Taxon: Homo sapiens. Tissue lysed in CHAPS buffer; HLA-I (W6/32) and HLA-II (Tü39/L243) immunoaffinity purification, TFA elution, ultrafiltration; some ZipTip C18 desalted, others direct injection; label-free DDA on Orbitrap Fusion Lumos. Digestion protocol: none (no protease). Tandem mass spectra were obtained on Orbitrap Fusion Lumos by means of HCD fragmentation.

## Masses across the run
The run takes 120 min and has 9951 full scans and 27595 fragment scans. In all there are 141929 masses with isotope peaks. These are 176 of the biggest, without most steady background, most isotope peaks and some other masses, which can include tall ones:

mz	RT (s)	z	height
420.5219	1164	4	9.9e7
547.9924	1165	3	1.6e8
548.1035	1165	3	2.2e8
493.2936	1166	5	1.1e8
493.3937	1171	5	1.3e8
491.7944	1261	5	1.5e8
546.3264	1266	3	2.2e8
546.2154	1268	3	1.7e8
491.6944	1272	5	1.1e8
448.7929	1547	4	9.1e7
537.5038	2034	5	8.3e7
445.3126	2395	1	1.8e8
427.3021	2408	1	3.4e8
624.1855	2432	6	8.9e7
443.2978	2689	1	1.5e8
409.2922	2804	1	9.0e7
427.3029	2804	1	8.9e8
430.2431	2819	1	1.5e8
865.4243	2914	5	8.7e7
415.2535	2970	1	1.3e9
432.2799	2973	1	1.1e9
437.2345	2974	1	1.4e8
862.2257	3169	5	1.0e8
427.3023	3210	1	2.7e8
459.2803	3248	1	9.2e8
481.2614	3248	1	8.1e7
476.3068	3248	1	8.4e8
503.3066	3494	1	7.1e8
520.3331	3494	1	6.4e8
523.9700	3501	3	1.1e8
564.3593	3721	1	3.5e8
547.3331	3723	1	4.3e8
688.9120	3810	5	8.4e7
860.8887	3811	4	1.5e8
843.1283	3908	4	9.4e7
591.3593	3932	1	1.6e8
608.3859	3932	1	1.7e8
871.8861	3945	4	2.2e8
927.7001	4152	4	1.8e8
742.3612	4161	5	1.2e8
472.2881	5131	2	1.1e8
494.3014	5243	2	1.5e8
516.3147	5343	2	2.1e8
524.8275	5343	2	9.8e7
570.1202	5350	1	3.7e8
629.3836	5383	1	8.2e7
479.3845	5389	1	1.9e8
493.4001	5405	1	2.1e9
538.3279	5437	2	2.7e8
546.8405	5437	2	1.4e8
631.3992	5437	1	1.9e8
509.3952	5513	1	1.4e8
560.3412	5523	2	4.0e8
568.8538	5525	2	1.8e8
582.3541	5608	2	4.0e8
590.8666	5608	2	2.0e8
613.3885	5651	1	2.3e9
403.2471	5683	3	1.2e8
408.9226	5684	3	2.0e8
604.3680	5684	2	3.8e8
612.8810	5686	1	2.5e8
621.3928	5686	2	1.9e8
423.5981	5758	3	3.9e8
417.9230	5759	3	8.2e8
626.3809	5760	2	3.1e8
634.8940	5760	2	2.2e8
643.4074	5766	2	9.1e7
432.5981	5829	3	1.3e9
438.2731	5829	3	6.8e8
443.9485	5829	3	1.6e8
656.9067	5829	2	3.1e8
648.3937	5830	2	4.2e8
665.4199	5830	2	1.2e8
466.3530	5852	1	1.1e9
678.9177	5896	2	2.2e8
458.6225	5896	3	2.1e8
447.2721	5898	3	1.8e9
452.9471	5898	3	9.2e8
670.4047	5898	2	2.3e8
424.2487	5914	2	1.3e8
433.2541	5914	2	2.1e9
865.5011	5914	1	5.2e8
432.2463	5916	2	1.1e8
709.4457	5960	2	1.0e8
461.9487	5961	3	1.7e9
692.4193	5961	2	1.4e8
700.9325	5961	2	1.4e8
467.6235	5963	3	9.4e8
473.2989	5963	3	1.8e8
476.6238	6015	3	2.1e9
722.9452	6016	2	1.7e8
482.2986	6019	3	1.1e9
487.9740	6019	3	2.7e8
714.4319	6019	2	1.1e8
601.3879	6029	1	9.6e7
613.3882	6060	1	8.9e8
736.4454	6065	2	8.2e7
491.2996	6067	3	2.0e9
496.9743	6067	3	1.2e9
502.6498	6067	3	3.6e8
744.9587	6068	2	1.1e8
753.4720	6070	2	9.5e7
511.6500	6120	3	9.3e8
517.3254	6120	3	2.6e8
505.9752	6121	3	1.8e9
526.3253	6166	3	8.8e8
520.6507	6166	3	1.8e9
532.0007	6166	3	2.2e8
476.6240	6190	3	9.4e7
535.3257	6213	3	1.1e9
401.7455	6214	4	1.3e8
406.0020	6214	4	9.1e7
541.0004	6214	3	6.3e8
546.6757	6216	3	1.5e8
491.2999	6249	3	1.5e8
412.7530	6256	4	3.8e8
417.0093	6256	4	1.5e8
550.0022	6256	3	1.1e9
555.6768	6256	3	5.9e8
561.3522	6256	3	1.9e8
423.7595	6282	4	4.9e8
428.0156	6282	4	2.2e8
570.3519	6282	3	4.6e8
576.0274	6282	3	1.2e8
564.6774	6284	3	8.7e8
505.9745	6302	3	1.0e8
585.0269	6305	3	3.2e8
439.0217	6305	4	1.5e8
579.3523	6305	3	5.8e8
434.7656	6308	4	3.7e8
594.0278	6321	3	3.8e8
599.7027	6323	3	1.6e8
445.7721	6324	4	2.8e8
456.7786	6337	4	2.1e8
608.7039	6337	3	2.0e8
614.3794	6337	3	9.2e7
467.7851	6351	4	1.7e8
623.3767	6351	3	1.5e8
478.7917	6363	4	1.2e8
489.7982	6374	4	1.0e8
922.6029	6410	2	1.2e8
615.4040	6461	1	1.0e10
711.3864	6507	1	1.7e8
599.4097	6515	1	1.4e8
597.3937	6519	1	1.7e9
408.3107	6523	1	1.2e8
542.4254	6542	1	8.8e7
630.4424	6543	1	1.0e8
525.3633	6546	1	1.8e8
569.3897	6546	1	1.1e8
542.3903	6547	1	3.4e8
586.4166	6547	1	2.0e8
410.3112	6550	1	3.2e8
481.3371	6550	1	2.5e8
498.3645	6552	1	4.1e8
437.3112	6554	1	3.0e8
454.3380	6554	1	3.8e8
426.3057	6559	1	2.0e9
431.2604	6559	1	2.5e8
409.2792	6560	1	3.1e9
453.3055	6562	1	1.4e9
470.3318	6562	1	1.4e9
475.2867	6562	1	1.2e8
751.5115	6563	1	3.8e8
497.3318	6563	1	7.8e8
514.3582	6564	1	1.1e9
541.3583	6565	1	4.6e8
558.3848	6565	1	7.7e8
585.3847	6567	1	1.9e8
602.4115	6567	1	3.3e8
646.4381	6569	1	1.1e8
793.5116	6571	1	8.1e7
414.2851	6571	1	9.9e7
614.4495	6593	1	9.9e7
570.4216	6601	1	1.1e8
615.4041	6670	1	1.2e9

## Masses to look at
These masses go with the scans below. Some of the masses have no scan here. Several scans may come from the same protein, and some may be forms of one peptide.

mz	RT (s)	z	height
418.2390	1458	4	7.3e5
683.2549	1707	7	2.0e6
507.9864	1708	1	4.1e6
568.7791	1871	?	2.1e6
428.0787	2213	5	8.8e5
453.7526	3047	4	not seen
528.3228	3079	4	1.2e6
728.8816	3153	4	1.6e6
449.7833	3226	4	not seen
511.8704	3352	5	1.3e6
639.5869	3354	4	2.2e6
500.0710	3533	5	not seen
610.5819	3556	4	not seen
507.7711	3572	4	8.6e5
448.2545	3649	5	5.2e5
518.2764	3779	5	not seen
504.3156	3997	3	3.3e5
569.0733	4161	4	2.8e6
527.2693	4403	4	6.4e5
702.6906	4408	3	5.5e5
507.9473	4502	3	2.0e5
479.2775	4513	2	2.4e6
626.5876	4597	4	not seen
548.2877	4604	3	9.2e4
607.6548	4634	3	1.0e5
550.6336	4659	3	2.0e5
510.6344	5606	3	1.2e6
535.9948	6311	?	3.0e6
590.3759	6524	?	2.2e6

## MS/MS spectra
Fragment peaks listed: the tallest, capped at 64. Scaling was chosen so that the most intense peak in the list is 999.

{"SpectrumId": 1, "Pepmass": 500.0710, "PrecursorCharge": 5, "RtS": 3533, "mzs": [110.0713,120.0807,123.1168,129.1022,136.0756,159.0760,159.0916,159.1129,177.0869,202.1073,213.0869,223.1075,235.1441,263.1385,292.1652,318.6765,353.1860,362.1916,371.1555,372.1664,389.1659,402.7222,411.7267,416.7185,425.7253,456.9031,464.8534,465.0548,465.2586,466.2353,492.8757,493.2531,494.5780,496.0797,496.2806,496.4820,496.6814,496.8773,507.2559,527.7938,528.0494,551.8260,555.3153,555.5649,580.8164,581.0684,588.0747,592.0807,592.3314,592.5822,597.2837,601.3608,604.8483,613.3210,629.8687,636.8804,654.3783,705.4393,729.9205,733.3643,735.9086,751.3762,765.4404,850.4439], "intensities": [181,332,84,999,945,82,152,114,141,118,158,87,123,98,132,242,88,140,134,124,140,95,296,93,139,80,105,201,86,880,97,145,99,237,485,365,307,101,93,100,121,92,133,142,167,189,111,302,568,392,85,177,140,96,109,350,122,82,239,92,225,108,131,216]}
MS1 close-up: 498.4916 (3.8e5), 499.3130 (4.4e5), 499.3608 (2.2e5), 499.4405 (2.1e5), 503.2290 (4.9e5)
What it could be:
#1 RKESYSVYVYKVLKQVHPDTG - high
Protein: Histone H2B type 1-K (H2BC12, O60814) (or a close relative)
Peak assignments: 110.0713 [imm. H], 136.0756 [imm. Y], 159.0760 [y2-H2O], 177.0869 [y2], 371.1555 [y4-H2O], 389.1659 [y4], 416.7185 [b7-H2O 2+], 425.7253 [b7 2+], 507.2559 [b8 2+], 733.3643 [b6-H2O], 751.3762 [b6], 850.4439 [b7]

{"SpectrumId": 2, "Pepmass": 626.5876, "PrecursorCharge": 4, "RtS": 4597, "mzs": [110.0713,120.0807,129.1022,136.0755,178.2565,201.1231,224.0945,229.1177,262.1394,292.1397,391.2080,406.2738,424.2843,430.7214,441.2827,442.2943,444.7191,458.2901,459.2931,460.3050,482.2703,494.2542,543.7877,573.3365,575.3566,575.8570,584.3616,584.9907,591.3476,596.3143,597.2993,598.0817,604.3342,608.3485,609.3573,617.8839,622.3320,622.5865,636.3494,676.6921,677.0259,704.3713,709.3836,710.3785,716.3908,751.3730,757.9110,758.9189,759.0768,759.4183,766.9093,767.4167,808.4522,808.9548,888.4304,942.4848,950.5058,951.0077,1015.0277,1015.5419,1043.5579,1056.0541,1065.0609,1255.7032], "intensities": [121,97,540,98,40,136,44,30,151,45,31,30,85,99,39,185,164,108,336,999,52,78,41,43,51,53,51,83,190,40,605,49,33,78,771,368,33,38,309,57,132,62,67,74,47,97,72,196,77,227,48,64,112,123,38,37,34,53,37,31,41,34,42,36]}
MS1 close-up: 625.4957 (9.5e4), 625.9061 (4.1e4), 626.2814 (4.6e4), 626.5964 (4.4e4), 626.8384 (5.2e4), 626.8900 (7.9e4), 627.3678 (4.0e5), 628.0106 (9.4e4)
What it could be:
#1 DLPRDPGHVVEQLSRSLQTLKD - very high
Protein: Neuronal pentraxin-2 (NPTX2, P47972)
Peak assignments: 110.0713 [imm. H], 201.1231 [a2], 229.1177 [b2], 262.1394 [y2], 292.1397 [internal PGH], 391.2080 [internal PGHV], 444.7191 [b8 2+], 482.2703 [b4], 494.2542 [b9 2+], 543.7877 [b10 2+], 584.9907 [y15 3+], 596.3143 [b16 3+], 597.2993 [b5], 604.3342 [y5], 622.3320 [precursor-NH3 4+], 622.5865 [precursor-NH3 4+ M+1], 636.3494 [y17 3+], 676.6921 [b18 3+], 677.0259 [b18 3+ M+1], 709.3836 [y12 2+], 710.3785 [b19 3+], 751.3730 [b7], 758.9189 [y13 2+], 759.0768 [y20 3+], 759.4183 [y13 2+ M+1], 808.4522 [y14 2+], 808.9548 [y14 2+ M+1], 888.4304 [b8], 950.5058 [b17 2+], 951.0077 [b17 2+ M+1], 1056.0541 [b19-H2O 2+], 1065.0609 [b19 2+]

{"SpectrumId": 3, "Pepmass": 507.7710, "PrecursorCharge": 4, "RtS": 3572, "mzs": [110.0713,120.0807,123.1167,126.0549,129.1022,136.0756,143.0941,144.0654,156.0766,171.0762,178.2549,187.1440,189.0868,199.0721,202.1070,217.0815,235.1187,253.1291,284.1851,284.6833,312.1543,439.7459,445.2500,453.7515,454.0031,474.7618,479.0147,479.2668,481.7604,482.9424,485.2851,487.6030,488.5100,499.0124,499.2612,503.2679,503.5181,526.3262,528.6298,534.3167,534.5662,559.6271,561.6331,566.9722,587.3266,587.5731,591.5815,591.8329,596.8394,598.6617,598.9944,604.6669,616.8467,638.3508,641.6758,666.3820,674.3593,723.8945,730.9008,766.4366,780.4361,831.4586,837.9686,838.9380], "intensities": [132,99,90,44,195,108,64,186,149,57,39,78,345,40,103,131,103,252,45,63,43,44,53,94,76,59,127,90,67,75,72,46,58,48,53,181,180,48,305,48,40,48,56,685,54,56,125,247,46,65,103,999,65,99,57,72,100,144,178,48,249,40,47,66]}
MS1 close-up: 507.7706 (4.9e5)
What it could be:
#1 DTLDHIRALDRLQEVPH - very high
Protein: Serine/threonine-protein phosphatase 2A catalytic subunit alpha isoform (PPP2CA, P67775) (or a close relative)
Peak assignments: 110.0713 [imm. H], 156.0766 [y1], 189.0868 [a2], 199.0721 [b2-H2O], 217.0815 [b2], 235.1187 [y2-H2O], 253.1291 [y2], 312.1543 [b3-H2O], 439.7459 [y7 2+], 445.2500 [y11 3+], 453.7515 [y15 4+], 454.0031 [y15 4+ M+1], 479.0147 [y16 4+], 479.2668 [y16 4+ M+1], 482.9424 [y12 3+], 503.2679 [precursor-H2O 4+], 503.5181 [precursor-NH3 4+], 528.6298 [y13 3+], 559.6271 [b14 3+], 566.9722 [y14 3+], 604.6669 [y15 3+], 638.3508 [y16 3+], 838.9380 [b14 2+]

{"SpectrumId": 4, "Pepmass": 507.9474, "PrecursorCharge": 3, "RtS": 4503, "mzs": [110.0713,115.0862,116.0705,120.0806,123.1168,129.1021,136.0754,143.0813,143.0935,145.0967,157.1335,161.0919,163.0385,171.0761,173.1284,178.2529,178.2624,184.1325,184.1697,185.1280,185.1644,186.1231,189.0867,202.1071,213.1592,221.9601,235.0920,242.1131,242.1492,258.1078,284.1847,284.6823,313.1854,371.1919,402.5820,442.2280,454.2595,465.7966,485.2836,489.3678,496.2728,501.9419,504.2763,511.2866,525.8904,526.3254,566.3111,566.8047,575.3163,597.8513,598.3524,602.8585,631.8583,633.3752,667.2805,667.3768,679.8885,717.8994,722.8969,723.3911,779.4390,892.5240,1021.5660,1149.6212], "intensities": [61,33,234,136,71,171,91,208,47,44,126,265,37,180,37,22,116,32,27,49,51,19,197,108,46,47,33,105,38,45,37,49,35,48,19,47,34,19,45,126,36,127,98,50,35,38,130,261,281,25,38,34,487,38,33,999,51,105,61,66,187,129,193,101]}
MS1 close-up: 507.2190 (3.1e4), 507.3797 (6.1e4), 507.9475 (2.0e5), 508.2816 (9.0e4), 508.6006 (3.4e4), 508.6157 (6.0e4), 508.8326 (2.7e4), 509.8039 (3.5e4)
What it could be:
#1 STAIQELFKRISE - very high
Protein: Tubulin beta-3 chain (TUBB3, Q13509) (or a close relative)
Peak assignments: 120.0806 [imm. F], 157.1335 [internal AI-CO], 161.0919 [a2], 171.0761 [b2-H2O], 185.1280 [internal AI], 189.0867 [b2], 235.0920 [y2], 242.1131 [b3-H2O], 242.1492 [internal IQ], 258.1078 [internal QE], 313.1854 [internal AIQ], 371.1919 [internal IQE], 442.2280 [internal AIQE], 501.9419 [precursor-H2O 3+], 504.2763 [y4], 511.2866 [y8 2+], 566.3111 [y9-H2O 2+], 566.8047 [y9-NH3 2+], 575.3163 [y9 2+], 631.8583 [y10 2+], 667.3768 [y11 2+], 717.8994 [y12 2+], 779.4390 [y6], 892.5240 [y7], 1021.5660 [y8], 1149.6212 [y9]

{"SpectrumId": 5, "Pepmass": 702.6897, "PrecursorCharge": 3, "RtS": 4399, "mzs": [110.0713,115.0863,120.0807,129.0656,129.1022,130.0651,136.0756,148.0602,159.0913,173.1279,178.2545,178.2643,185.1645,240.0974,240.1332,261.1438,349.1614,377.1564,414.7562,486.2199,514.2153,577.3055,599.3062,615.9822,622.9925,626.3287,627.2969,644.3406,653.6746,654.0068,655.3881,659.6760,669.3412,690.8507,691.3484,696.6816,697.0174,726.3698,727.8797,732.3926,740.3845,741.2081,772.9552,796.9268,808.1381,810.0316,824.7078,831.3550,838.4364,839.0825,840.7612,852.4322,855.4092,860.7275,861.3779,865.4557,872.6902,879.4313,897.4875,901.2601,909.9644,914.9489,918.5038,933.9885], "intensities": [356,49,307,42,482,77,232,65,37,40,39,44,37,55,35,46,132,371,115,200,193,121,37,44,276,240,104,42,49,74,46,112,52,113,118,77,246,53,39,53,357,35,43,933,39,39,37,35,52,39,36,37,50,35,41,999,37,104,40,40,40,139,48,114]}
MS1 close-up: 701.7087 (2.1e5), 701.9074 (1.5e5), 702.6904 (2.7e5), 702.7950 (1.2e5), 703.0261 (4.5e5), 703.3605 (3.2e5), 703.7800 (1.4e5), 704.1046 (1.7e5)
What it could be:
#1 [Gln->pyro-Glu]-QQHHLVEYMERRLAALE - very high
Protein: Olfactomedin-like protein 3 (OLFML3, Q9NRN5)
Peak assignments: 110.0713 [imm. H], 136.0756 [imm. Y], 148.0602 [y1], 240.0974 [b2], 261.1438 [y2], 349.1614 [a3], 377.1564 [b3], 414.7562 [y7 2+], 486.2199 [a4], 514.2153 [b4], 577.3055 [y14 3+], 599.3062 [a5], 622.9925 [y15 3+], 626.3287 [y10 2+], 627.2969 [b5], 690.8507 [y11 2+], 691.3484 [y11 2+ M+1], 696.6816 [precursor-H2O 3+], 697.0174 [precursor-NH3 3+], 726.3698 [b6], 740.3845 [y12 2+], 796.9268 [y13 2+], 852.4322 [b13 2+], 855.4092 [b7], 865.4557 [y14 2+], 879.4313 [b14-NH3 2+], 914.9489 [b15-NH3 2+], 933.9885 [y15 2+]

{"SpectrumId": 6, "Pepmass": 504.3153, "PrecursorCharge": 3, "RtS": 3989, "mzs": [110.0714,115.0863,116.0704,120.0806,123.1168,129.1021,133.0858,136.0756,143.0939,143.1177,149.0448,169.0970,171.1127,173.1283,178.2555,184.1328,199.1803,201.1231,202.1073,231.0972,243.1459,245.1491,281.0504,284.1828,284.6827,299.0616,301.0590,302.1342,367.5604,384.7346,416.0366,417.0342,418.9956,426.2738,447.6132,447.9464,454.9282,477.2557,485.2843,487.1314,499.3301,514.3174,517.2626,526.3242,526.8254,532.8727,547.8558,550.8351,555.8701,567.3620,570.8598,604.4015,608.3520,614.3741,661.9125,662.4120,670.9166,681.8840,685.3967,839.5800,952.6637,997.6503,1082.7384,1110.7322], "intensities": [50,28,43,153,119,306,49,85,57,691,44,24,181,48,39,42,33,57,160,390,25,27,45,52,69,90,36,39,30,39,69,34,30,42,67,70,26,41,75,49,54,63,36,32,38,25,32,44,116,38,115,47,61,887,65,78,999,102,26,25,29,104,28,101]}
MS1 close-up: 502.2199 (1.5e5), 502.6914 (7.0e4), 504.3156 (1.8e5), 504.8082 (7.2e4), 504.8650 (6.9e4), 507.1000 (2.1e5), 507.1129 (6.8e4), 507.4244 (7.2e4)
What it could be:
#1 GLLSILRKLKSAPD - very high
Protein: ADP-ribosylation factor-like protein 3 (ARL3, P36405)
Peak assignments: 143.1177 [a2], 169.0970 [internal AP], 171.1127 [b2], 173.1283 [internal LS-CO], 201.1231 [internal LS], 231.0972 [y2], 302.1342 [y3], 447.6132 [y12 3+], 447.9464 [y12 3+ M+1], 514.3174 [y9 2+], 517.2626 [y5], 570.8598 [y10 2+], 614.3741 [y11 2+], 661.9125 [y12-H2O 2+], 662.4120 [y12-H2O 2+ M+1], 670.9166 [y12 2+]

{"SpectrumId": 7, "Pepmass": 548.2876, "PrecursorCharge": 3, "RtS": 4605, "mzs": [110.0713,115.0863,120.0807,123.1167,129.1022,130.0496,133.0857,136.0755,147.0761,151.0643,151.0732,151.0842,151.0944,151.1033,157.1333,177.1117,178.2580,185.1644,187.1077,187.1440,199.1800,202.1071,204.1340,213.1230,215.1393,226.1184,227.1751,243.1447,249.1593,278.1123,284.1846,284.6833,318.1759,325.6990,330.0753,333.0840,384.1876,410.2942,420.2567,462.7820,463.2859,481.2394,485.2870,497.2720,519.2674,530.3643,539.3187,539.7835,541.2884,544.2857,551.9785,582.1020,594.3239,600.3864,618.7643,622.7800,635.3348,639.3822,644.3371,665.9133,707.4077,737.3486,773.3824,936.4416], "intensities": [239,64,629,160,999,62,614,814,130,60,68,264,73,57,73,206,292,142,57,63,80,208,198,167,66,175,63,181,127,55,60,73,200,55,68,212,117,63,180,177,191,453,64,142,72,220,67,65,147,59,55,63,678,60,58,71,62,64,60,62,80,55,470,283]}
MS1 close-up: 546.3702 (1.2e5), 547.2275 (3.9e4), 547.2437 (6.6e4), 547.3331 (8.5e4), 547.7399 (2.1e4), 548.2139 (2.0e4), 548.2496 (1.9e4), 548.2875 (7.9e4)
What it could be:
#1 LPSQAFEYILYNKG - very high
Protein: Pro-cathepsin H (CTSH, P09668)
Peak assignments: 120.0807 [imm. F], 136.0755 [imm. Y], 187.1077 [y2-NH3], 204.1340 [y2], 318.1759 [y3], 384.1876 [internal PSQA], 481.2394 [y4], 497.2720 [b5], 594.3239 [y5], 644.3371 [b6], 707.4077 [y6], 773.3824 [b7], 936.4416 [b8]

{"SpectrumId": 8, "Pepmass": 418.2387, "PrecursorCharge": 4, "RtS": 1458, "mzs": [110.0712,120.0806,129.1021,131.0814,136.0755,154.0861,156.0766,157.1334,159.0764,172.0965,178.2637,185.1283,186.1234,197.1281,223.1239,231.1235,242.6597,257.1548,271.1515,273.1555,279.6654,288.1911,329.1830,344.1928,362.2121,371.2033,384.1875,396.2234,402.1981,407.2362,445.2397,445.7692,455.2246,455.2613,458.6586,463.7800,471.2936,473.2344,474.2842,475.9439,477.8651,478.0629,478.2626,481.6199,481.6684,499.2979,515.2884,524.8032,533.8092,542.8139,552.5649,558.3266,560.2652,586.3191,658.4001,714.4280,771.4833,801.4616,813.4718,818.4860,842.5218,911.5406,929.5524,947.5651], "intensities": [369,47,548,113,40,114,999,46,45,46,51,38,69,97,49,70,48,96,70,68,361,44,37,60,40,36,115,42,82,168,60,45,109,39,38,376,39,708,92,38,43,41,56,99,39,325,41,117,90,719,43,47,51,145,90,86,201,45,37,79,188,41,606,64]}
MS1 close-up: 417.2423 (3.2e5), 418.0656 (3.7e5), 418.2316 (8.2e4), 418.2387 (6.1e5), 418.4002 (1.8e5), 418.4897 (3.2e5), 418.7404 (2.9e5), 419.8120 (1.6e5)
What it could be:
#1 SGKEAISALSRAKSKH - very high
Protein: Xylosyltransferase 1 (XYLT1, Q86Y38)
Peak assignments: 110.0712 [imm. H], 131.0814 [internal SA-CO], 156.0766 [y1], 157.1334 [internal AI-CO], 159.0764 [internal SA], 185.1283 [internal AI], 186.1234 [internal GK], 273.1555 [b3], 329.1830 [internal KEA], 362.2121 [y10 3+], 371.2033 [y3], 384.1875 [b4-H2O], 402.1981 [b4], 407.2362 [y7 2+], 445.2397 [a5], 455.2246 [b5-H2O], 463.7800 [y8 2+], 473.2344 [b5], 499.2979 [y4], 533.8092 [y10-H2O 2+], 542.8139 [y10 2+], 558.3266 [a6], 586.3191 [b6], 813.4718 [y7]

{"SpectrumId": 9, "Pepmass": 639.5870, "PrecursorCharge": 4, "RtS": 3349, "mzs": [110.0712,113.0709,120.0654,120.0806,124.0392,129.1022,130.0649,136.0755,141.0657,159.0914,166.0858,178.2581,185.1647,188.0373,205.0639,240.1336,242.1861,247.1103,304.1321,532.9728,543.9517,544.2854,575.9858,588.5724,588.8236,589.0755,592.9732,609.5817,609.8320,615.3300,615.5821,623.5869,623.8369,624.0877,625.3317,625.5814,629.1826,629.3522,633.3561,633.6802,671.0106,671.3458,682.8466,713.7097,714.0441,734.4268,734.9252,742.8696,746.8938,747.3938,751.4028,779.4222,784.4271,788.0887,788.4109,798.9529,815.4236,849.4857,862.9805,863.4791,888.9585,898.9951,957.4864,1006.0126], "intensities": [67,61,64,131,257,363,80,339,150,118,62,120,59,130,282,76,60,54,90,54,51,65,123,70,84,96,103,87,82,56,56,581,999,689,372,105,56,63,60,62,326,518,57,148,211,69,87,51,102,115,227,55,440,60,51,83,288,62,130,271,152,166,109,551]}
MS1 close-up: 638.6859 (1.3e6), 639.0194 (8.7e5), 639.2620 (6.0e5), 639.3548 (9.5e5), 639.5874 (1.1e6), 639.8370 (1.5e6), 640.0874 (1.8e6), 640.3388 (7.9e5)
What it could be:
#1 GM[Oxidation]VLKPHFHKDWQRRVATWF - very high
Protein: Large ribosomal subunit protein eL13 (RPL13, P26373)
Peak assignments: 110.0712 [imm. H], 120.0806 [imm. F], 141.0657 [b2-CH4SO], 159.0914 [imm. W], 166.0858 [y1], 205.0639 [b2], 240.1336 [b3-CH4SO], 304.1321 [b3], 543.9517 [y12 3+], 544.2854 [y12 3+ M+1], 588.5724 [y18 4+], 588.8236 [y18 4+ M+1], 589.0755 [y18 4+ M+2], 592.9732 [b14 3+], 623.5869 [precursor-CH4SO 4+], 623.8369 [precursor-CH4SO 4+ M+1], 624.0877 [precursor-CH4SO 4+ M+2], 625.3317 [y9 2+], 671.0106 [y15 3+], 671.3458 [y15 3+ M+1], 682.8466 [y10 2+], 713.7097 [y16 3+], 714.0441 [y16 3+ M+1], 751.4028 [y17 3+], 779.4222 [b7], 784.4271 [y18 3+], 815.4236 [y12 2+], 888.9585 [b14 2+], 957.4864 [y14 2+], 1006.0126 [y15 2+]

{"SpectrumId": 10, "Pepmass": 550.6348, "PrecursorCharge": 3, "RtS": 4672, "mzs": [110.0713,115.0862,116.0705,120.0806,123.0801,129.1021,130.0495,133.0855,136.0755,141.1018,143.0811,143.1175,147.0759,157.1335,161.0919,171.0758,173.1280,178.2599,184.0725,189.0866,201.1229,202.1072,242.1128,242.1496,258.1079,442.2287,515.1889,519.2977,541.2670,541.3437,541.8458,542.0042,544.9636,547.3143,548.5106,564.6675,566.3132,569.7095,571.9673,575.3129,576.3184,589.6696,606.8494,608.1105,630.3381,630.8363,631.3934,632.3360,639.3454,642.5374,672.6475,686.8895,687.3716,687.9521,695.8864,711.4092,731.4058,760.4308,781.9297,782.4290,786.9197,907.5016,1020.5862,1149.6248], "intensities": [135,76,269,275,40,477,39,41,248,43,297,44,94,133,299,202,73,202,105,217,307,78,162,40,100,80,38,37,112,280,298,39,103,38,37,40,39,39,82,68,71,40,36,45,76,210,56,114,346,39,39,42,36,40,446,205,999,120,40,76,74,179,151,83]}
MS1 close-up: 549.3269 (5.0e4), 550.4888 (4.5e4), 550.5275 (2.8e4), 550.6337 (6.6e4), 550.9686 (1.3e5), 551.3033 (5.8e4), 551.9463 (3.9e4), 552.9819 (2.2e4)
Against scan 4, the neutral mass is about 128.06 Da heavier. Recurring here: scan 4's b2. Shifted by that mass, divided by the ion's charge: that scan's y4 to 632.3360 (y5 here), y6 to 907.5016 (y7 here), y7 to 1020.5862 (y8 here), y8 to 1149.6248 (y9 here), y8 2+ to 575.3129 (y9 2+ here).
What it could be:
#1 STAIQELFKRISEQ - very high
Protein: Tubulin beta-3 chain (TUBB3, Q13509) (or a close relative)
Peak assignments: 120.0806 [imm. F], 130.0495 [y1-NH3], 147.0759 [y1], 161.0919 [a2], 171.0758 [b2-H2O], 173.1280 [internal IS-CO], 189.0866 [b2], 201.1229 [internal IS], 242.1128 [b3-H2O], 242.1496 [internal IQ], 258.1079 [y2-H2O], 442.2287 [internal AIQE], 566.3132 [y9-H2O 2+], 575.3129 [y9 2+], 630.3381 [y10-H2O 2+], 630.8363 [y10-NH3 2+], 632.3360 [y5], 639.3454 [y10 2+], 687.3716 [y11-NH3 2+], 695.8864 [y11 2+], 731.4058 [y12 2+], 760.4308 [y6], 781.9297 [y13 2+], 907.5016 [y7], 1020.5862 [y8], 1149.6248 [y9]

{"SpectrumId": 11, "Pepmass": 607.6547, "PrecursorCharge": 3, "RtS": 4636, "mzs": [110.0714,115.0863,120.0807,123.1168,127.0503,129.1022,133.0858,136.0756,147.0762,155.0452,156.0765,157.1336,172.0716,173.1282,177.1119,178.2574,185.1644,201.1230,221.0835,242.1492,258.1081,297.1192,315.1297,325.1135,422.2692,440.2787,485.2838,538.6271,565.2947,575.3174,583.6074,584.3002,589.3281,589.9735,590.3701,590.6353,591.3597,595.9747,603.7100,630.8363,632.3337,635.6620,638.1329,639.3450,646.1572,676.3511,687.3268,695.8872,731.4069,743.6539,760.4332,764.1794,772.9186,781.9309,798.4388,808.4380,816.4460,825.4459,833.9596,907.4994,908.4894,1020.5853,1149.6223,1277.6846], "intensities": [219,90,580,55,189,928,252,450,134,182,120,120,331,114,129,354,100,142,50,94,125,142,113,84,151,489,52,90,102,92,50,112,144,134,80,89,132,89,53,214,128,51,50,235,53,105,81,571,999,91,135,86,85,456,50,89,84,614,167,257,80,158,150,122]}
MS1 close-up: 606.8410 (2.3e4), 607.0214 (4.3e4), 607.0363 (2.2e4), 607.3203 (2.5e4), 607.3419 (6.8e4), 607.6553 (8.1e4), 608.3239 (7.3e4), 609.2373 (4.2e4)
Against scan 10, the neutral mass is about 171.06 Da heavier. The peaks in common include that scan's y7, y8, y9, y9 2+, y10 2+, y11 2+, y12 2+ and y13 2+.
What it could be:
#1 GNSTAIQELFKRISEQ - very high
Protein: Tubulin beta-3 chain (TUBB3, Q13509) (or a close relative)
Peak assignments: 120.0807 [imm. F], 147.0762 [y1], 155.0452 [b2-NH3], 172.0716 [b2], 173.1282 [internal IS-CO], 201.1230 [internal IS], 242.1492 [internal IQ], 258.1081 [y2-H2O], 575.3174 [y9 2+], 630.8363 [y10-NH3 2+], 632.3337 [y5], 639.3450 [y10 2+], 695.8872 [y11 2+], 731.4069 [y12 2+], 760.4332 [y6], 772.9186 [y13-H2O 2+], 781.9309 [y13 2+], 816.4460 [y14-H2O 2+], 825.4459 [y14 2+], 907.4994 [y7], 1020.5853 [y8], 1149.6223 [y9], 1277.6846 [y10]

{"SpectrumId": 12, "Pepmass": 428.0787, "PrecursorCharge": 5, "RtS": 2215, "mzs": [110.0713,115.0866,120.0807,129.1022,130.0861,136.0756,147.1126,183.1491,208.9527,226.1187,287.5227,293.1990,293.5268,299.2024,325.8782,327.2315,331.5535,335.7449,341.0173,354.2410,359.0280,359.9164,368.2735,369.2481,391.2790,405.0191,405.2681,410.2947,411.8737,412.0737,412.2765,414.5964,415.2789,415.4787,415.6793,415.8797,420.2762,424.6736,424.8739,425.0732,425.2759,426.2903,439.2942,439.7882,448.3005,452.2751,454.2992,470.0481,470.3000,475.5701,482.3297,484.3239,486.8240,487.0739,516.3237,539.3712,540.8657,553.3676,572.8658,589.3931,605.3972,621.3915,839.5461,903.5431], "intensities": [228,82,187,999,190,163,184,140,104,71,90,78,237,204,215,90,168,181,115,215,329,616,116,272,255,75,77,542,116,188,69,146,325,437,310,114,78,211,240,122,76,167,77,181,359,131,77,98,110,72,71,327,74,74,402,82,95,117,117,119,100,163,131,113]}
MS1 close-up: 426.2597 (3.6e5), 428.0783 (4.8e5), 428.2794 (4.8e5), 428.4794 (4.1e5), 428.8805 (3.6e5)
What it could be:
#1 RRVLKKNPLKNLRIM[Oxidation]LK - very high
Protein: Large ribosomal subunit protein uL4 (RPL4, P36578)
Peak assignments: 129.1022 [y1-H2O], 130.0861 [y1-NH3], 147.1126 [y1], 299.2024 [b7 3+], 327.2315 [b5 2+], 331.5535 [b8 3+], 369.2481 [b9 3+], 391.2790 [b6 2+], 412.2765 [b3], 414.5964 [y10 3+], 415.2789 [precursor-CH4SO 5+], 415.4787 [precursor-CH4SO 5+ M+1], 415.6793 [precursor-CH4SO 5+ M+2], 415.8797 [precursor-CH4SO 5+ M+3], 420.2762 [y7-CH4SO 2+], 424.6736 [precursor-NH3 5+], 424.8739 [precursor-NH3 5+ M+1], 425.0732 [precursor-NH3 5+ M+2], 425.2759 [precursor-NH3 5+ M+3], 439.2942 [b7-H2O 2+], 439.7882 [b7-NH3 2+], 448.3005 [b7 2+], 452.2751 [y7 2+], 484.3239 [y8-CH4SO 2+], 516.3237 [y8 2+], 540.8657 [y9-CH4SO 2+], 553.3676 [b9 2+], 572.8658 [y9 2+], 589.3931 [y10-CH4SO 2+], 621.3915 [y10 2+], 839.5461 [y7-CH4SO], 903.5431 [y7]

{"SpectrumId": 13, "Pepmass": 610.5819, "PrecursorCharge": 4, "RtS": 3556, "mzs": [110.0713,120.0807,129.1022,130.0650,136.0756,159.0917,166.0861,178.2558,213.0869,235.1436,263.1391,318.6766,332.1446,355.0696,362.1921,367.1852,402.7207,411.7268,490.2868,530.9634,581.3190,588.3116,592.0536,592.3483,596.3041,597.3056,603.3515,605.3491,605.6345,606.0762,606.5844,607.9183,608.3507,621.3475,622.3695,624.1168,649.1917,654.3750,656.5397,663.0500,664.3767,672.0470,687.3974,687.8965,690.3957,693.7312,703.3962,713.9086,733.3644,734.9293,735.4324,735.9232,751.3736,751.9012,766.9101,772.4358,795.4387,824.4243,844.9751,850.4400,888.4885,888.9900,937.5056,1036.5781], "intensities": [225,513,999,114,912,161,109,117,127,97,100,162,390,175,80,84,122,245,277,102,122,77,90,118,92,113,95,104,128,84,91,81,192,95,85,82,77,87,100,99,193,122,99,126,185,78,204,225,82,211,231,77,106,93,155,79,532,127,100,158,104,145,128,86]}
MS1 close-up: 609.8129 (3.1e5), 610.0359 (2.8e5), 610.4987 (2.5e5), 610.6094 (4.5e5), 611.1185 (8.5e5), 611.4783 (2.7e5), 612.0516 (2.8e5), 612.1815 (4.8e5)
Compared with scan 1, this peptide measures about 57.02 Da lighter. Recurring here: that scan's b6 and b7. Moved by the same mass: that scan's y4 to 332.1446 (y3 here).
What it could be:
#1 RKESYSVYVYKVLKQVHPDT - high
Protein: Histone H2B type 1-K (H2BC12, O60814) (or a close relative)
Peak assignments: 110.0713 [imm. H], 136.0756 [imm. Y], 332.1446 [y3], 367.1852 [b6-H2O 2+], 606.0762 [precursor-H2O 4+], 664.3767 [y11 2+], 703.3962 [b17 3+], 713.9086 [y12 2+], 733.3644 [b6-H2O], 751.3736 [b6], 751.9012 [b12 2+], 795.4387 [y13 2+], 824.4243 [y7], 844.9751 [y14 2+], 850.4400 [b7], 888.4885 [y15 2+], 888.9900 [y15 2+ M+1], 937.5056 [y8], 1036.5781 [y9]

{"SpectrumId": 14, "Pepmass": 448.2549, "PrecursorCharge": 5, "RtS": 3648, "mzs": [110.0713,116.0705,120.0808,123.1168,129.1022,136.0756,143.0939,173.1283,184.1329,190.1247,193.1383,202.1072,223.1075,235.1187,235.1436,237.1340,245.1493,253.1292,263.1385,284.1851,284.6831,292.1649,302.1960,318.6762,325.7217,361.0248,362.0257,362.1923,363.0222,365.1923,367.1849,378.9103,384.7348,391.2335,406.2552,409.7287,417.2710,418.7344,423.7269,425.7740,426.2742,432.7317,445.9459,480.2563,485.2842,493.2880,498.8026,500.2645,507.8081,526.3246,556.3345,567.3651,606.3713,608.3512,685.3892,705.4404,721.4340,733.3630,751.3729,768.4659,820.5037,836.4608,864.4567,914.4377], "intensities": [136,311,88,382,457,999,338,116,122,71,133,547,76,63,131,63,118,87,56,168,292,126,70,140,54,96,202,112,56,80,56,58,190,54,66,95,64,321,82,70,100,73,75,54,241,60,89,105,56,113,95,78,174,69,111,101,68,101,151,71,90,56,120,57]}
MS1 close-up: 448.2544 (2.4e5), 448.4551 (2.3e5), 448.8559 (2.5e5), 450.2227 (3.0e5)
What it could be:
#1 RKESYSIYVYKVLKQVHP - very high
Protein: Histone H2B type 1-J (H2BC11, P06899) (or a close relative)
Peak assignments: 110.0713 [imm. H], 116.0705 [y1], 136.0756 [imm. Y], 235.1187 [y2-H2O], 253.1292 [y2], 365.1923 [internal QVH], 367.1849 [b6-H2O 2+], 391.2335 [internal VYK], 423.7269 [b7-H2O 2+], 432.7317 [b7 2+], 480.2563 [y4], 493.2880 [internal KQVH], 556.3345 [y9 2+], 608.3512 [y5], 721.4340 [y6], 733.3630 [b6-H2O], 751.3729 [b6], 820.5037 [y7], 836.4608 [a7], 864.4567 [b7]

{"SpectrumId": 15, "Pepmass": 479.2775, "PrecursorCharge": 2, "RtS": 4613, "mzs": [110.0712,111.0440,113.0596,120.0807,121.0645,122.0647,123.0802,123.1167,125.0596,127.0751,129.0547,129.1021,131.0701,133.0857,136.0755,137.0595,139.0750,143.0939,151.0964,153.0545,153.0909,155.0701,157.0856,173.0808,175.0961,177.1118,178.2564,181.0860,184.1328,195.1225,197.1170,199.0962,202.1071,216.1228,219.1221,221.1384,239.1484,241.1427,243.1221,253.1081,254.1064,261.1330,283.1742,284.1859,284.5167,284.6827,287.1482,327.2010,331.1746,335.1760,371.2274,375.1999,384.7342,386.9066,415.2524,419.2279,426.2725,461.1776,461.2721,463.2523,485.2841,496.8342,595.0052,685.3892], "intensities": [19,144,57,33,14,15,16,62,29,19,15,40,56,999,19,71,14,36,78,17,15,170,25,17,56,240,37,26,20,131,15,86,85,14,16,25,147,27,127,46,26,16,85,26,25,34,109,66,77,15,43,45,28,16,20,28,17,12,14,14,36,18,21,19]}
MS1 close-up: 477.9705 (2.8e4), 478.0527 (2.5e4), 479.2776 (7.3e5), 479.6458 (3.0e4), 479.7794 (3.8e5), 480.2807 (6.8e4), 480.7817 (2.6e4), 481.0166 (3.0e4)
What it could be: not identified

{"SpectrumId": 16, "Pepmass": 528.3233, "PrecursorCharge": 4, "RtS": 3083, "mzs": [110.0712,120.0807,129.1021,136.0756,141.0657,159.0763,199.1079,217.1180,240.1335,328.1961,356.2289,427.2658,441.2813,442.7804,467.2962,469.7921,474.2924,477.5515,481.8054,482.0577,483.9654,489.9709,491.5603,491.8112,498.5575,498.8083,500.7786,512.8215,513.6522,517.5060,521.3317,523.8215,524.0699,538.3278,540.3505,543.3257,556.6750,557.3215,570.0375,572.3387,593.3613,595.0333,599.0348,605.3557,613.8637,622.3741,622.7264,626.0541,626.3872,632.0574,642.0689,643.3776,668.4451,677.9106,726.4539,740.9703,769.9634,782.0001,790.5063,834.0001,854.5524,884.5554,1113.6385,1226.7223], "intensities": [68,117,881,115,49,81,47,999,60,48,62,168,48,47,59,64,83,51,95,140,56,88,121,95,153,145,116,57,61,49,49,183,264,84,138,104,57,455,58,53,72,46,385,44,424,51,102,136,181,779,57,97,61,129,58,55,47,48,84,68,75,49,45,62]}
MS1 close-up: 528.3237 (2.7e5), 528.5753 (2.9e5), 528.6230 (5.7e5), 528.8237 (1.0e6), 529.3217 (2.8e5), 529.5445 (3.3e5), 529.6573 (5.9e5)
What it could be:
#1 GEKKSRLSNLIKLAQKVPT - very high
Protein: Vitamin D-binding protein (GC, P02774)
Peak assignments: 159.0763 [a2], 199.1079 [y2-H2O], 217.1180 [y2], 328.1961 [internal AQK], 356.2289 [internal QKV], 427.2658 [internal AQKV], 441.2813 [internal KLAQ], 442.7804 [y8 2+], 481.8054 [y17 4+], 482.0577 [y17 4+ M+1], 489.9709 [b13 3+], 500.7786 [b9 2+], 513.6522 [b14 3+], 523.8215 [precursor-H2O 4+], 524.0699 [precursor-NH3 4+], 556.6750 [y15 3+], 557.3215 [b10 2+], 572.3387 [y5], 599.0348 [b16 3+], 605.3557 [b11-NH3 2+], 613.8637 [b11 2+], 632.0574 [b17 3+], 642.0689 [y17 3+], 643.3776 [y6], 677.9106 [b12 2+], 834.0001 [b15 2+], 884.5554 [y8], 1113.6385 [b10], 1226.7223 [b11]

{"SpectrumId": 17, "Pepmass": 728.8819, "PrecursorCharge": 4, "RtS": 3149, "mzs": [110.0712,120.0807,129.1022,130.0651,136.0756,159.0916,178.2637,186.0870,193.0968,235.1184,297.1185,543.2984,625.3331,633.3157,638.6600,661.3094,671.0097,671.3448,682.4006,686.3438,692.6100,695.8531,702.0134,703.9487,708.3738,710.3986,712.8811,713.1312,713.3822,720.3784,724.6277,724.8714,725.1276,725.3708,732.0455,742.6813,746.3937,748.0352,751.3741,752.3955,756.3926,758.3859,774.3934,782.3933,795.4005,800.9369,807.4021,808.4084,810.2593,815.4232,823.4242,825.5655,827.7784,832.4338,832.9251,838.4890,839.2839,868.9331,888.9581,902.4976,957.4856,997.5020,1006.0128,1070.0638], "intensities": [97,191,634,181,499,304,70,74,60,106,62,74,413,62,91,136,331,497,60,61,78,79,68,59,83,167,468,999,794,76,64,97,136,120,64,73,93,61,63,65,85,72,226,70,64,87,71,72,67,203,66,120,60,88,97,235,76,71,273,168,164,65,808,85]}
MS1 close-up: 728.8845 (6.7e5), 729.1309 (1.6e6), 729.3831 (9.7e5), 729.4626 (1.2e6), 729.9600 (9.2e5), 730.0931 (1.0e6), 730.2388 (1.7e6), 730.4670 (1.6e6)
Compared with scan 9, the neutral mass is about 357.18 Da heavier. Recurring here: that scan's y9 2+, y12 2+, y14 2+, y15 2+ and y15 3+. Moved by the same mass: scan 9's b3 to 661.3094 (b6 here).
What it could be:
#1 SRNGM[Oxidation]VLKPHFHKDWQRRVATWF - high
Protein: Large ribosomal subunit protein eL13 (RPL13, P26373)
Peak assignments: 110.0712 [imm. H], 120.0807 [imm. F], 159.0916 [imm. W], 625.3331 [y9 2+], 633.3157 [a6], 638.6600 [y14 3+], 661.3094 [b6], 671.0097 [y15 3+], 671.3448 [y15 3+ M+1], 710.3986 [b7-CH4SO], 712.8811 [precursor-CH4SO 4+], 713.1312 [precursor-CH4SO 4+ M+1], 713.3822 [precursor-CH4SO 4+ M+2], 724.6277 [precursor-NH3 4+], 746.3937 [a7], 774.3934 [b7], 815.4232 [y12 2+], 823.4242 [b14-H2O 2+], 832.4338 [b14 2+], 838.4890 [b8-CH4SO], 888.9581 [y13 2+], 957.4856 [y14 2+], 997.5020 [y15-NH3 2+], 1006.0128 [y15 2+], 1070.0638 [y16 2+]

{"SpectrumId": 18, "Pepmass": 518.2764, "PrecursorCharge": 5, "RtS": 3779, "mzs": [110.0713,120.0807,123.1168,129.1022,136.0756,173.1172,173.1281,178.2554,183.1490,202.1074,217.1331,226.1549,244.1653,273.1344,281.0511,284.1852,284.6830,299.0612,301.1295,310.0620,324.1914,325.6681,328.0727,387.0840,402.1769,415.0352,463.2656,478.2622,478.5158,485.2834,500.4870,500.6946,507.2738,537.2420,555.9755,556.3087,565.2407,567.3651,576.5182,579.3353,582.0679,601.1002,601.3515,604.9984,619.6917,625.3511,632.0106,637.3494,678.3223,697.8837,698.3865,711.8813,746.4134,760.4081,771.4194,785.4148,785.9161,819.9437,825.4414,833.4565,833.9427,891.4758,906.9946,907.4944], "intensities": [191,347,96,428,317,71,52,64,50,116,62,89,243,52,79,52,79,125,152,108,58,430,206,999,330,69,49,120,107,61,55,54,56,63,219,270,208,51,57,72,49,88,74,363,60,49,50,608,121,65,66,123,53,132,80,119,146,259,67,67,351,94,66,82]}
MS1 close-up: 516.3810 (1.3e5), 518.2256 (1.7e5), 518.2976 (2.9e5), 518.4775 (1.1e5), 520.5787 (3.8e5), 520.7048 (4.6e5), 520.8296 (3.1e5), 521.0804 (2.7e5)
What it could be:
#1 TYHYLPFSLPHRRPHFFFPK - high
Protein: Clusterin (CLU, P10909)
Peak assignments: 110.0713 [imm. H], 120.0807 [imm. F], 129.1022 [y1-H2O], 136.0756 [imm. Y], 226.1549 [y2-H2O], 244.1653 [y2], 402.1769 [b3], 537.2420 [a4], 555.9755 [y13 3+], 556.3087 [y13 3+ M+1], 565.2407 [b4], 604.9984 [y14 3+], 637.3494 [y15 3+], 678.3223 [b5], 833.4565 [y13 2+], 906.9946 [y14 2+], 907.4944 [y14 2+ M+1]

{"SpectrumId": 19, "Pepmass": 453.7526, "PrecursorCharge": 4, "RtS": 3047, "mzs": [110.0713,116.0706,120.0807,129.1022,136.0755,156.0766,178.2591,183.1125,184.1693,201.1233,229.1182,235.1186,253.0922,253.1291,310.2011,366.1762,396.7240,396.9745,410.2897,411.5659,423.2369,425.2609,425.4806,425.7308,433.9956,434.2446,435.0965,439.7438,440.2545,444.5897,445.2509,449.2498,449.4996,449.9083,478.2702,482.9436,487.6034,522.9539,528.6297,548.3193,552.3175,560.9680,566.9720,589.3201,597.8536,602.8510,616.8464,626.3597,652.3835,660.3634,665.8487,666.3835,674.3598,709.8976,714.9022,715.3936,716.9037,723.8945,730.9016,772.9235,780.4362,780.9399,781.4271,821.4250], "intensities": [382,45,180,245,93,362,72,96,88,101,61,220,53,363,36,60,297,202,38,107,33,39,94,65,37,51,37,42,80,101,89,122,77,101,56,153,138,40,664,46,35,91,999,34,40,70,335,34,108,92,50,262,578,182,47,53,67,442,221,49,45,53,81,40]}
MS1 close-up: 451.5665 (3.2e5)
Compared with scan 3, this peptide measures about 216.07 Da lighter. The peaks in common include that scan's y1, y2, y7 2+, y11 3+, y12 3+, y13 3+ and y14 3+. Moved by the same mass, divided by the ion's charge: scan 3's b14 2+ to 730.9016 (b12 2+ here), b14 3+ to 487.6034 (b12 3+ here).
What it could be:
#1 LDHIRALDRLQEVPH - very high
Protein: Serine/threonine-protein phosphatase 2A catalytic subunit alpha isoform (PPP2CA, P67775) (or a close relative)
Peak assignments: 110.0713 [imm. H], 156.0766 [y1], 201.1233 [a2], 229.1182 [b2], 235.1186 [y2-H2O], 253.0922 [internal DH], 253.1291 [y2], 366.1762 [b3], 396.7240 [y13 4+], 396.9745 [y13 4+ M+1], 425.4806 [y14 4+], 425.7308 [y14 4+ M+1], 439.7438 [y7 2+], 444.5897 [b11 3+], 445.2509 [y11 3+], 449.2498 [precursor-H2O 4+], 449.4996 [precursor-NH3 4+], 482.9436 [y12 3+], 487.6034 [b12 3+], 528.6297 [y13 3+], 566.9720 [y14 3+], 589.3201 [y10 2+], 666.3835 [b11 2+], 714.9022 [y12-H2O 2+], 715.3936 [y12-NH3 2+], 730.9016 [b12 2+], 780.4362 [b13 2+], 780.9399 [b13 2+ M+1]

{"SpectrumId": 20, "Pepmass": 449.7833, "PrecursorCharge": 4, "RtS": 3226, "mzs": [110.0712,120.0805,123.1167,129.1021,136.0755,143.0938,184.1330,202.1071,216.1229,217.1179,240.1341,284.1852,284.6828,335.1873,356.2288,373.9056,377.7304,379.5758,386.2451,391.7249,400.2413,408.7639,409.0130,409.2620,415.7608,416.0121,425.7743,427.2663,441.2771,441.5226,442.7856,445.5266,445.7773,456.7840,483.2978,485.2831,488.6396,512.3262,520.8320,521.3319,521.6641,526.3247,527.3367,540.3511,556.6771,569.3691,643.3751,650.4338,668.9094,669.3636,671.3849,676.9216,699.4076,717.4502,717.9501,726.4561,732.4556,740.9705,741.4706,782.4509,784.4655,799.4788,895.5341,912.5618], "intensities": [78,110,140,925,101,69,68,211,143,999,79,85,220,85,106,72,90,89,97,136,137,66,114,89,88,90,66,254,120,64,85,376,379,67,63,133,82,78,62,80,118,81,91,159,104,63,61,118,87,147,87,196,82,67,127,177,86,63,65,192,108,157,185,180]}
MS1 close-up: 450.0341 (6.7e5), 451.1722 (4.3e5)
Against scan 16, the neutral mass is about 314.16 Da lighter. The peaks in common include scan 16's y2, y6, y8 2+ and y15 3+. Shifted by that mass, divided by the ion's charge: scan 16's b10 to 799.4788 (b7 here), b10 2+ to 400.2413 (b7 2+ here), b11 to 912.5618 (b8 here), b11 2+ to 456.7840 (b8 2+ here), b12 2+ to 520.8320 (b9 2+ here).
What it could be:
#1 KSRLSNLIKLAQKVPT - very high
Protein: Vitamin D-binding protein (GC, P02774)
Peak assignments: 217.1179 [y2], 335.1873 [b6-NH3 2+], 356.2288 [internal QKV], 391.7249 [b7-NH3 2+], 400.2413 [b7 2+], 427.2663 [internal AQKV], 442.7856 [y8 2+], 445.5266 [precursor-NH3 4+], 445.7773 [precursor-NH3 4+ M+1], 456.7840 [b8 2+], 520.8320 [b9 2+], 521.3319 [b9 2+ M+1], 527.3367 [b14 3+], 556.6771 [y15 3+], 643.3751 [y6], 669.3636 [b6-NH3], 676.9216 [b12 2+], 732.4556 [b13-NH3 2+], 740.9705 [b13 2+], 741.4706 [b13 2+ M+1], 782.4509 [b7-NH3], 799.4788 [b7], 895.5341 [b8-NH3], 912.5618 [b8]

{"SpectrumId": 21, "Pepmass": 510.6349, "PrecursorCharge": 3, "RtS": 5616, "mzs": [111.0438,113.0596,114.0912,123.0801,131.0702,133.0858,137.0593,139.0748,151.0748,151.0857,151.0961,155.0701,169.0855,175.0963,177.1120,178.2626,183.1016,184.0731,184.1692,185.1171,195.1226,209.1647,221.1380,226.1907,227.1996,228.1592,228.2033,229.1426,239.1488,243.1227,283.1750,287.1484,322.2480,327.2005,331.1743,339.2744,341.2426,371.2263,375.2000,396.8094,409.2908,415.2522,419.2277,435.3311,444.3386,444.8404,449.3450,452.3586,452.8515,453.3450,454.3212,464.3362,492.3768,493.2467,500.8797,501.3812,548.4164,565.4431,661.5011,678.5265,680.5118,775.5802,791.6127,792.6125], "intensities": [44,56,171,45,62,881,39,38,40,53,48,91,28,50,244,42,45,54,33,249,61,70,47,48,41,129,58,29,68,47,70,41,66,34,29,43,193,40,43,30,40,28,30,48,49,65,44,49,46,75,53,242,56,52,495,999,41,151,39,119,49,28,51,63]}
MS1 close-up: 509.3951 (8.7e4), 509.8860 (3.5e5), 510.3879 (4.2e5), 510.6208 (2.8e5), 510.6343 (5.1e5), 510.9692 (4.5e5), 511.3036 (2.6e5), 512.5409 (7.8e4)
What it could be: unassigned

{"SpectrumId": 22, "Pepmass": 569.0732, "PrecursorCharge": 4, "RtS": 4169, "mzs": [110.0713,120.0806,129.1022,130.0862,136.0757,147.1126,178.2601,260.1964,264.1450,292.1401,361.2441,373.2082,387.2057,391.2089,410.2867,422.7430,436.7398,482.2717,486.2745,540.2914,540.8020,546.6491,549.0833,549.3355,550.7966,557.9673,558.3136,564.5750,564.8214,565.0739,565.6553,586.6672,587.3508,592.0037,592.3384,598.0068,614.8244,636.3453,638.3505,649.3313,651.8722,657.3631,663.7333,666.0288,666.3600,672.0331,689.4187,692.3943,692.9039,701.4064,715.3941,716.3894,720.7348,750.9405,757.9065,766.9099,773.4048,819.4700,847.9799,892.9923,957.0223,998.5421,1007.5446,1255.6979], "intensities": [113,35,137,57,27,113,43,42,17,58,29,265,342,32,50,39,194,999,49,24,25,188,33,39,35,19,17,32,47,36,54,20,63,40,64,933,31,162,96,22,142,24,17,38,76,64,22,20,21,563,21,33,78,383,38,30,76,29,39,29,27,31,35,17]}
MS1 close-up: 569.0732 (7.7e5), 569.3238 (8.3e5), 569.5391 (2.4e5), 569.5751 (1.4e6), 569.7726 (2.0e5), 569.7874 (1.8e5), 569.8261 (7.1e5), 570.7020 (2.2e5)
What it could be:
#1 LPRDPGHVVEQLSRSLQTLK - very high
Protein: Neuronal pentraxin-2 (NPTX2, P47972)
Peak assignments: 110.0713 [imm. H], 129.1022 [y1-H2O], 130.0862 [y1-NH3], 147.1126 [y1], 260.1964 [y2], 292.1401 [internal PGH], 361.2441 [y3], 387.2057 [b7 2+], 391.2089 [internal PGHV], 436.7398 [b8 2+], 482.2717 [b4], 486.2745 [b9 2+], 540.8020 [y19 4+], 546.6491 [y14 3+], 550.7966 [b10 2+], 557.9673 [b15 3+], 564.5750 [precursor-H2O 4+], 564.8214 [precursor-NH3 4+], 565.0739 [precursor-NH3 4+ M+1], 565.6553 [y15 3+], 587.3508 [y10 2+], 598.0068 [y16 3+], 614.8244 [b11 2+], 636.3453 [b6], 638.3505 [b17 3+], 651.8722 [y11 2+], 672.0331 [b18 3+], 689.4187 [y6], 692.3943 [y12-H2O 2+], 701.4064 [y12 2+], 720.7348 [y19 3+], 750.9405 [y13 2+], 773.4048 [b7], 819.4700 [y14 2+], 847.9799 [y15 2+], 892.9923 [b16 2+], 957.0223 [b17 2+], 998.5421 [b18-H2O 2+], 1007.5446 [b18 2+]

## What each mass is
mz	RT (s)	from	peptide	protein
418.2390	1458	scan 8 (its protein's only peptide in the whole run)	SGKEAISALSRAKSKH	XYLT1 (rests on one peptide)
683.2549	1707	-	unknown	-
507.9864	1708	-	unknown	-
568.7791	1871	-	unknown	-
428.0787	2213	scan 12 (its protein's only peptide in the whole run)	RRVLKKNPLKNLRIM[Oxidation]LK	RPL4 (rests on one peptide)
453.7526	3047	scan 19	LDHIRALDRLQEVPH	PPP2CA (or a close relative)
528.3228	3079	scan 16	GEKKSRLSNLIKLAQKVPT	GC
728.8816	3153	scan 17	SRNGM[Oxidation]VLKPHFHKDWQRRVATWF	RPL13
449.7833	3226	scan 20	KSRLSNLIKLAQKVPT	GC
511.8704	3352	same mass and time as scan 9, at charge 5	GM[Oxidation]VLKPHFHKDWQRRVATWF	RPL13
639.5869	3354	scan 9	GM[Oxidation]VLKPHFHKDWQRRVATWF	RPL13
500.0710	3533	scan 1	RKESYSVYVYKVLKQVHPDTG	H2BC12 (or a close relative)
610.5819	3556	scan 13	RKESYSVYVYKVLKQVHPDT	H2BC12 (or a close relative)
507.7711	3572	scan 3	DTLDHIRALDRLQEVPH	PPP2CA (or a close relative)
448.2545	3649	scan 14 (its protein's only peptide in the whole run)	RKESYSIYVYKVLKQVHP	H2BC11 (or a close relative) (rests on one peptide)
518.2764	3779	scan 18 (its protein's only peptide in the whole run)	TYHYLPFSLPHRRPHFFFPK	CLU (rests on one peptide)
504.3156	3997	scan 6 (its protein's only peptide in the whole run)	GLLSILRKLKSAPD	ARL3 (rests on one peptide)
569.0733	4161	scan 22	LPRDPGHVVEQLSRSLQTLK	NPTX2
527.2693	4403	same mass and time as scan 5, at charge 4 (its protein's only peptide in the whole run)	[Gln->pyro-Glu]-QQHHLVEYMERRLAALE	OLFML3 (rests on one peptide)
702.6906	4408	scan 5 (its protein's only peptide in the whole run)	[Gln->pyro-Glu]-QQHHLVEYMERRLAALE	OLFML3 (rests on one peptide)
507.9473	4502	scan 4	STAIQELFKRISE	TUBB3 (or a close relative)
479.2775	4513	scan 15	unknown	-
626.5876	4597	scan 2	DLPRDPGHVVEQLSRSLQTLKD	NPTX2
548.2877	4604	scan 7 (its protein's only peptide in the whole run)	LPSQAFEYILYNKG	CTSH (rests on one peptide)
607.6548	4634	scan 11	GNSTAIQELFKRISEQ	TUBB3 (or a close relative)
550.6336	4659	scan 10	STAIQELFKRISEQ	TUBB3 (or a close relative)
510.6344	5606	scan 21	unknown	-
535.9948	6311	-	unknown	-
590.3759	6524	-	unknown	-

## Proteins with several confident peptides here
- Scans 1 and 13: 2 peptides of Histone H2B type 1-K (H2BC12, O60814). These scans cover residues 34-54 of its 126 residues. Each could also come from a close relative.
- Scans 2 and 22: 2 peptides of Neuronal pentraxin-2 (NPTX2, P47972). These scans cover residues 115-136 of its 431 residues.
- Scans 3 and 19: 2 peptides of Serine/threonine-protein phosphatase 2A catalytic subunit alpha isoform (PPP2CA, P67775). These scans cover residues 175-191 of its 309 residues. Each could also come from a close relative.
- Scans 4, 10 and 11: 3 peptides of Tubulin beta-3 chain (TUBB3, Q13509). These scans cover residues 369-384 of its 450 residues. Each could also come from a close relative.
- Scans 9 and 17: 2 peptides of Large ribosomal subunit protein eL13 (RPL13, P26373). These scans cover residues 4-26 of its 211 residues.
- Scans 16 and 20: 2 peptides of Vitamin D-binding protein (GC, P02774). These scans cover residues 227-245 of its 474 residues.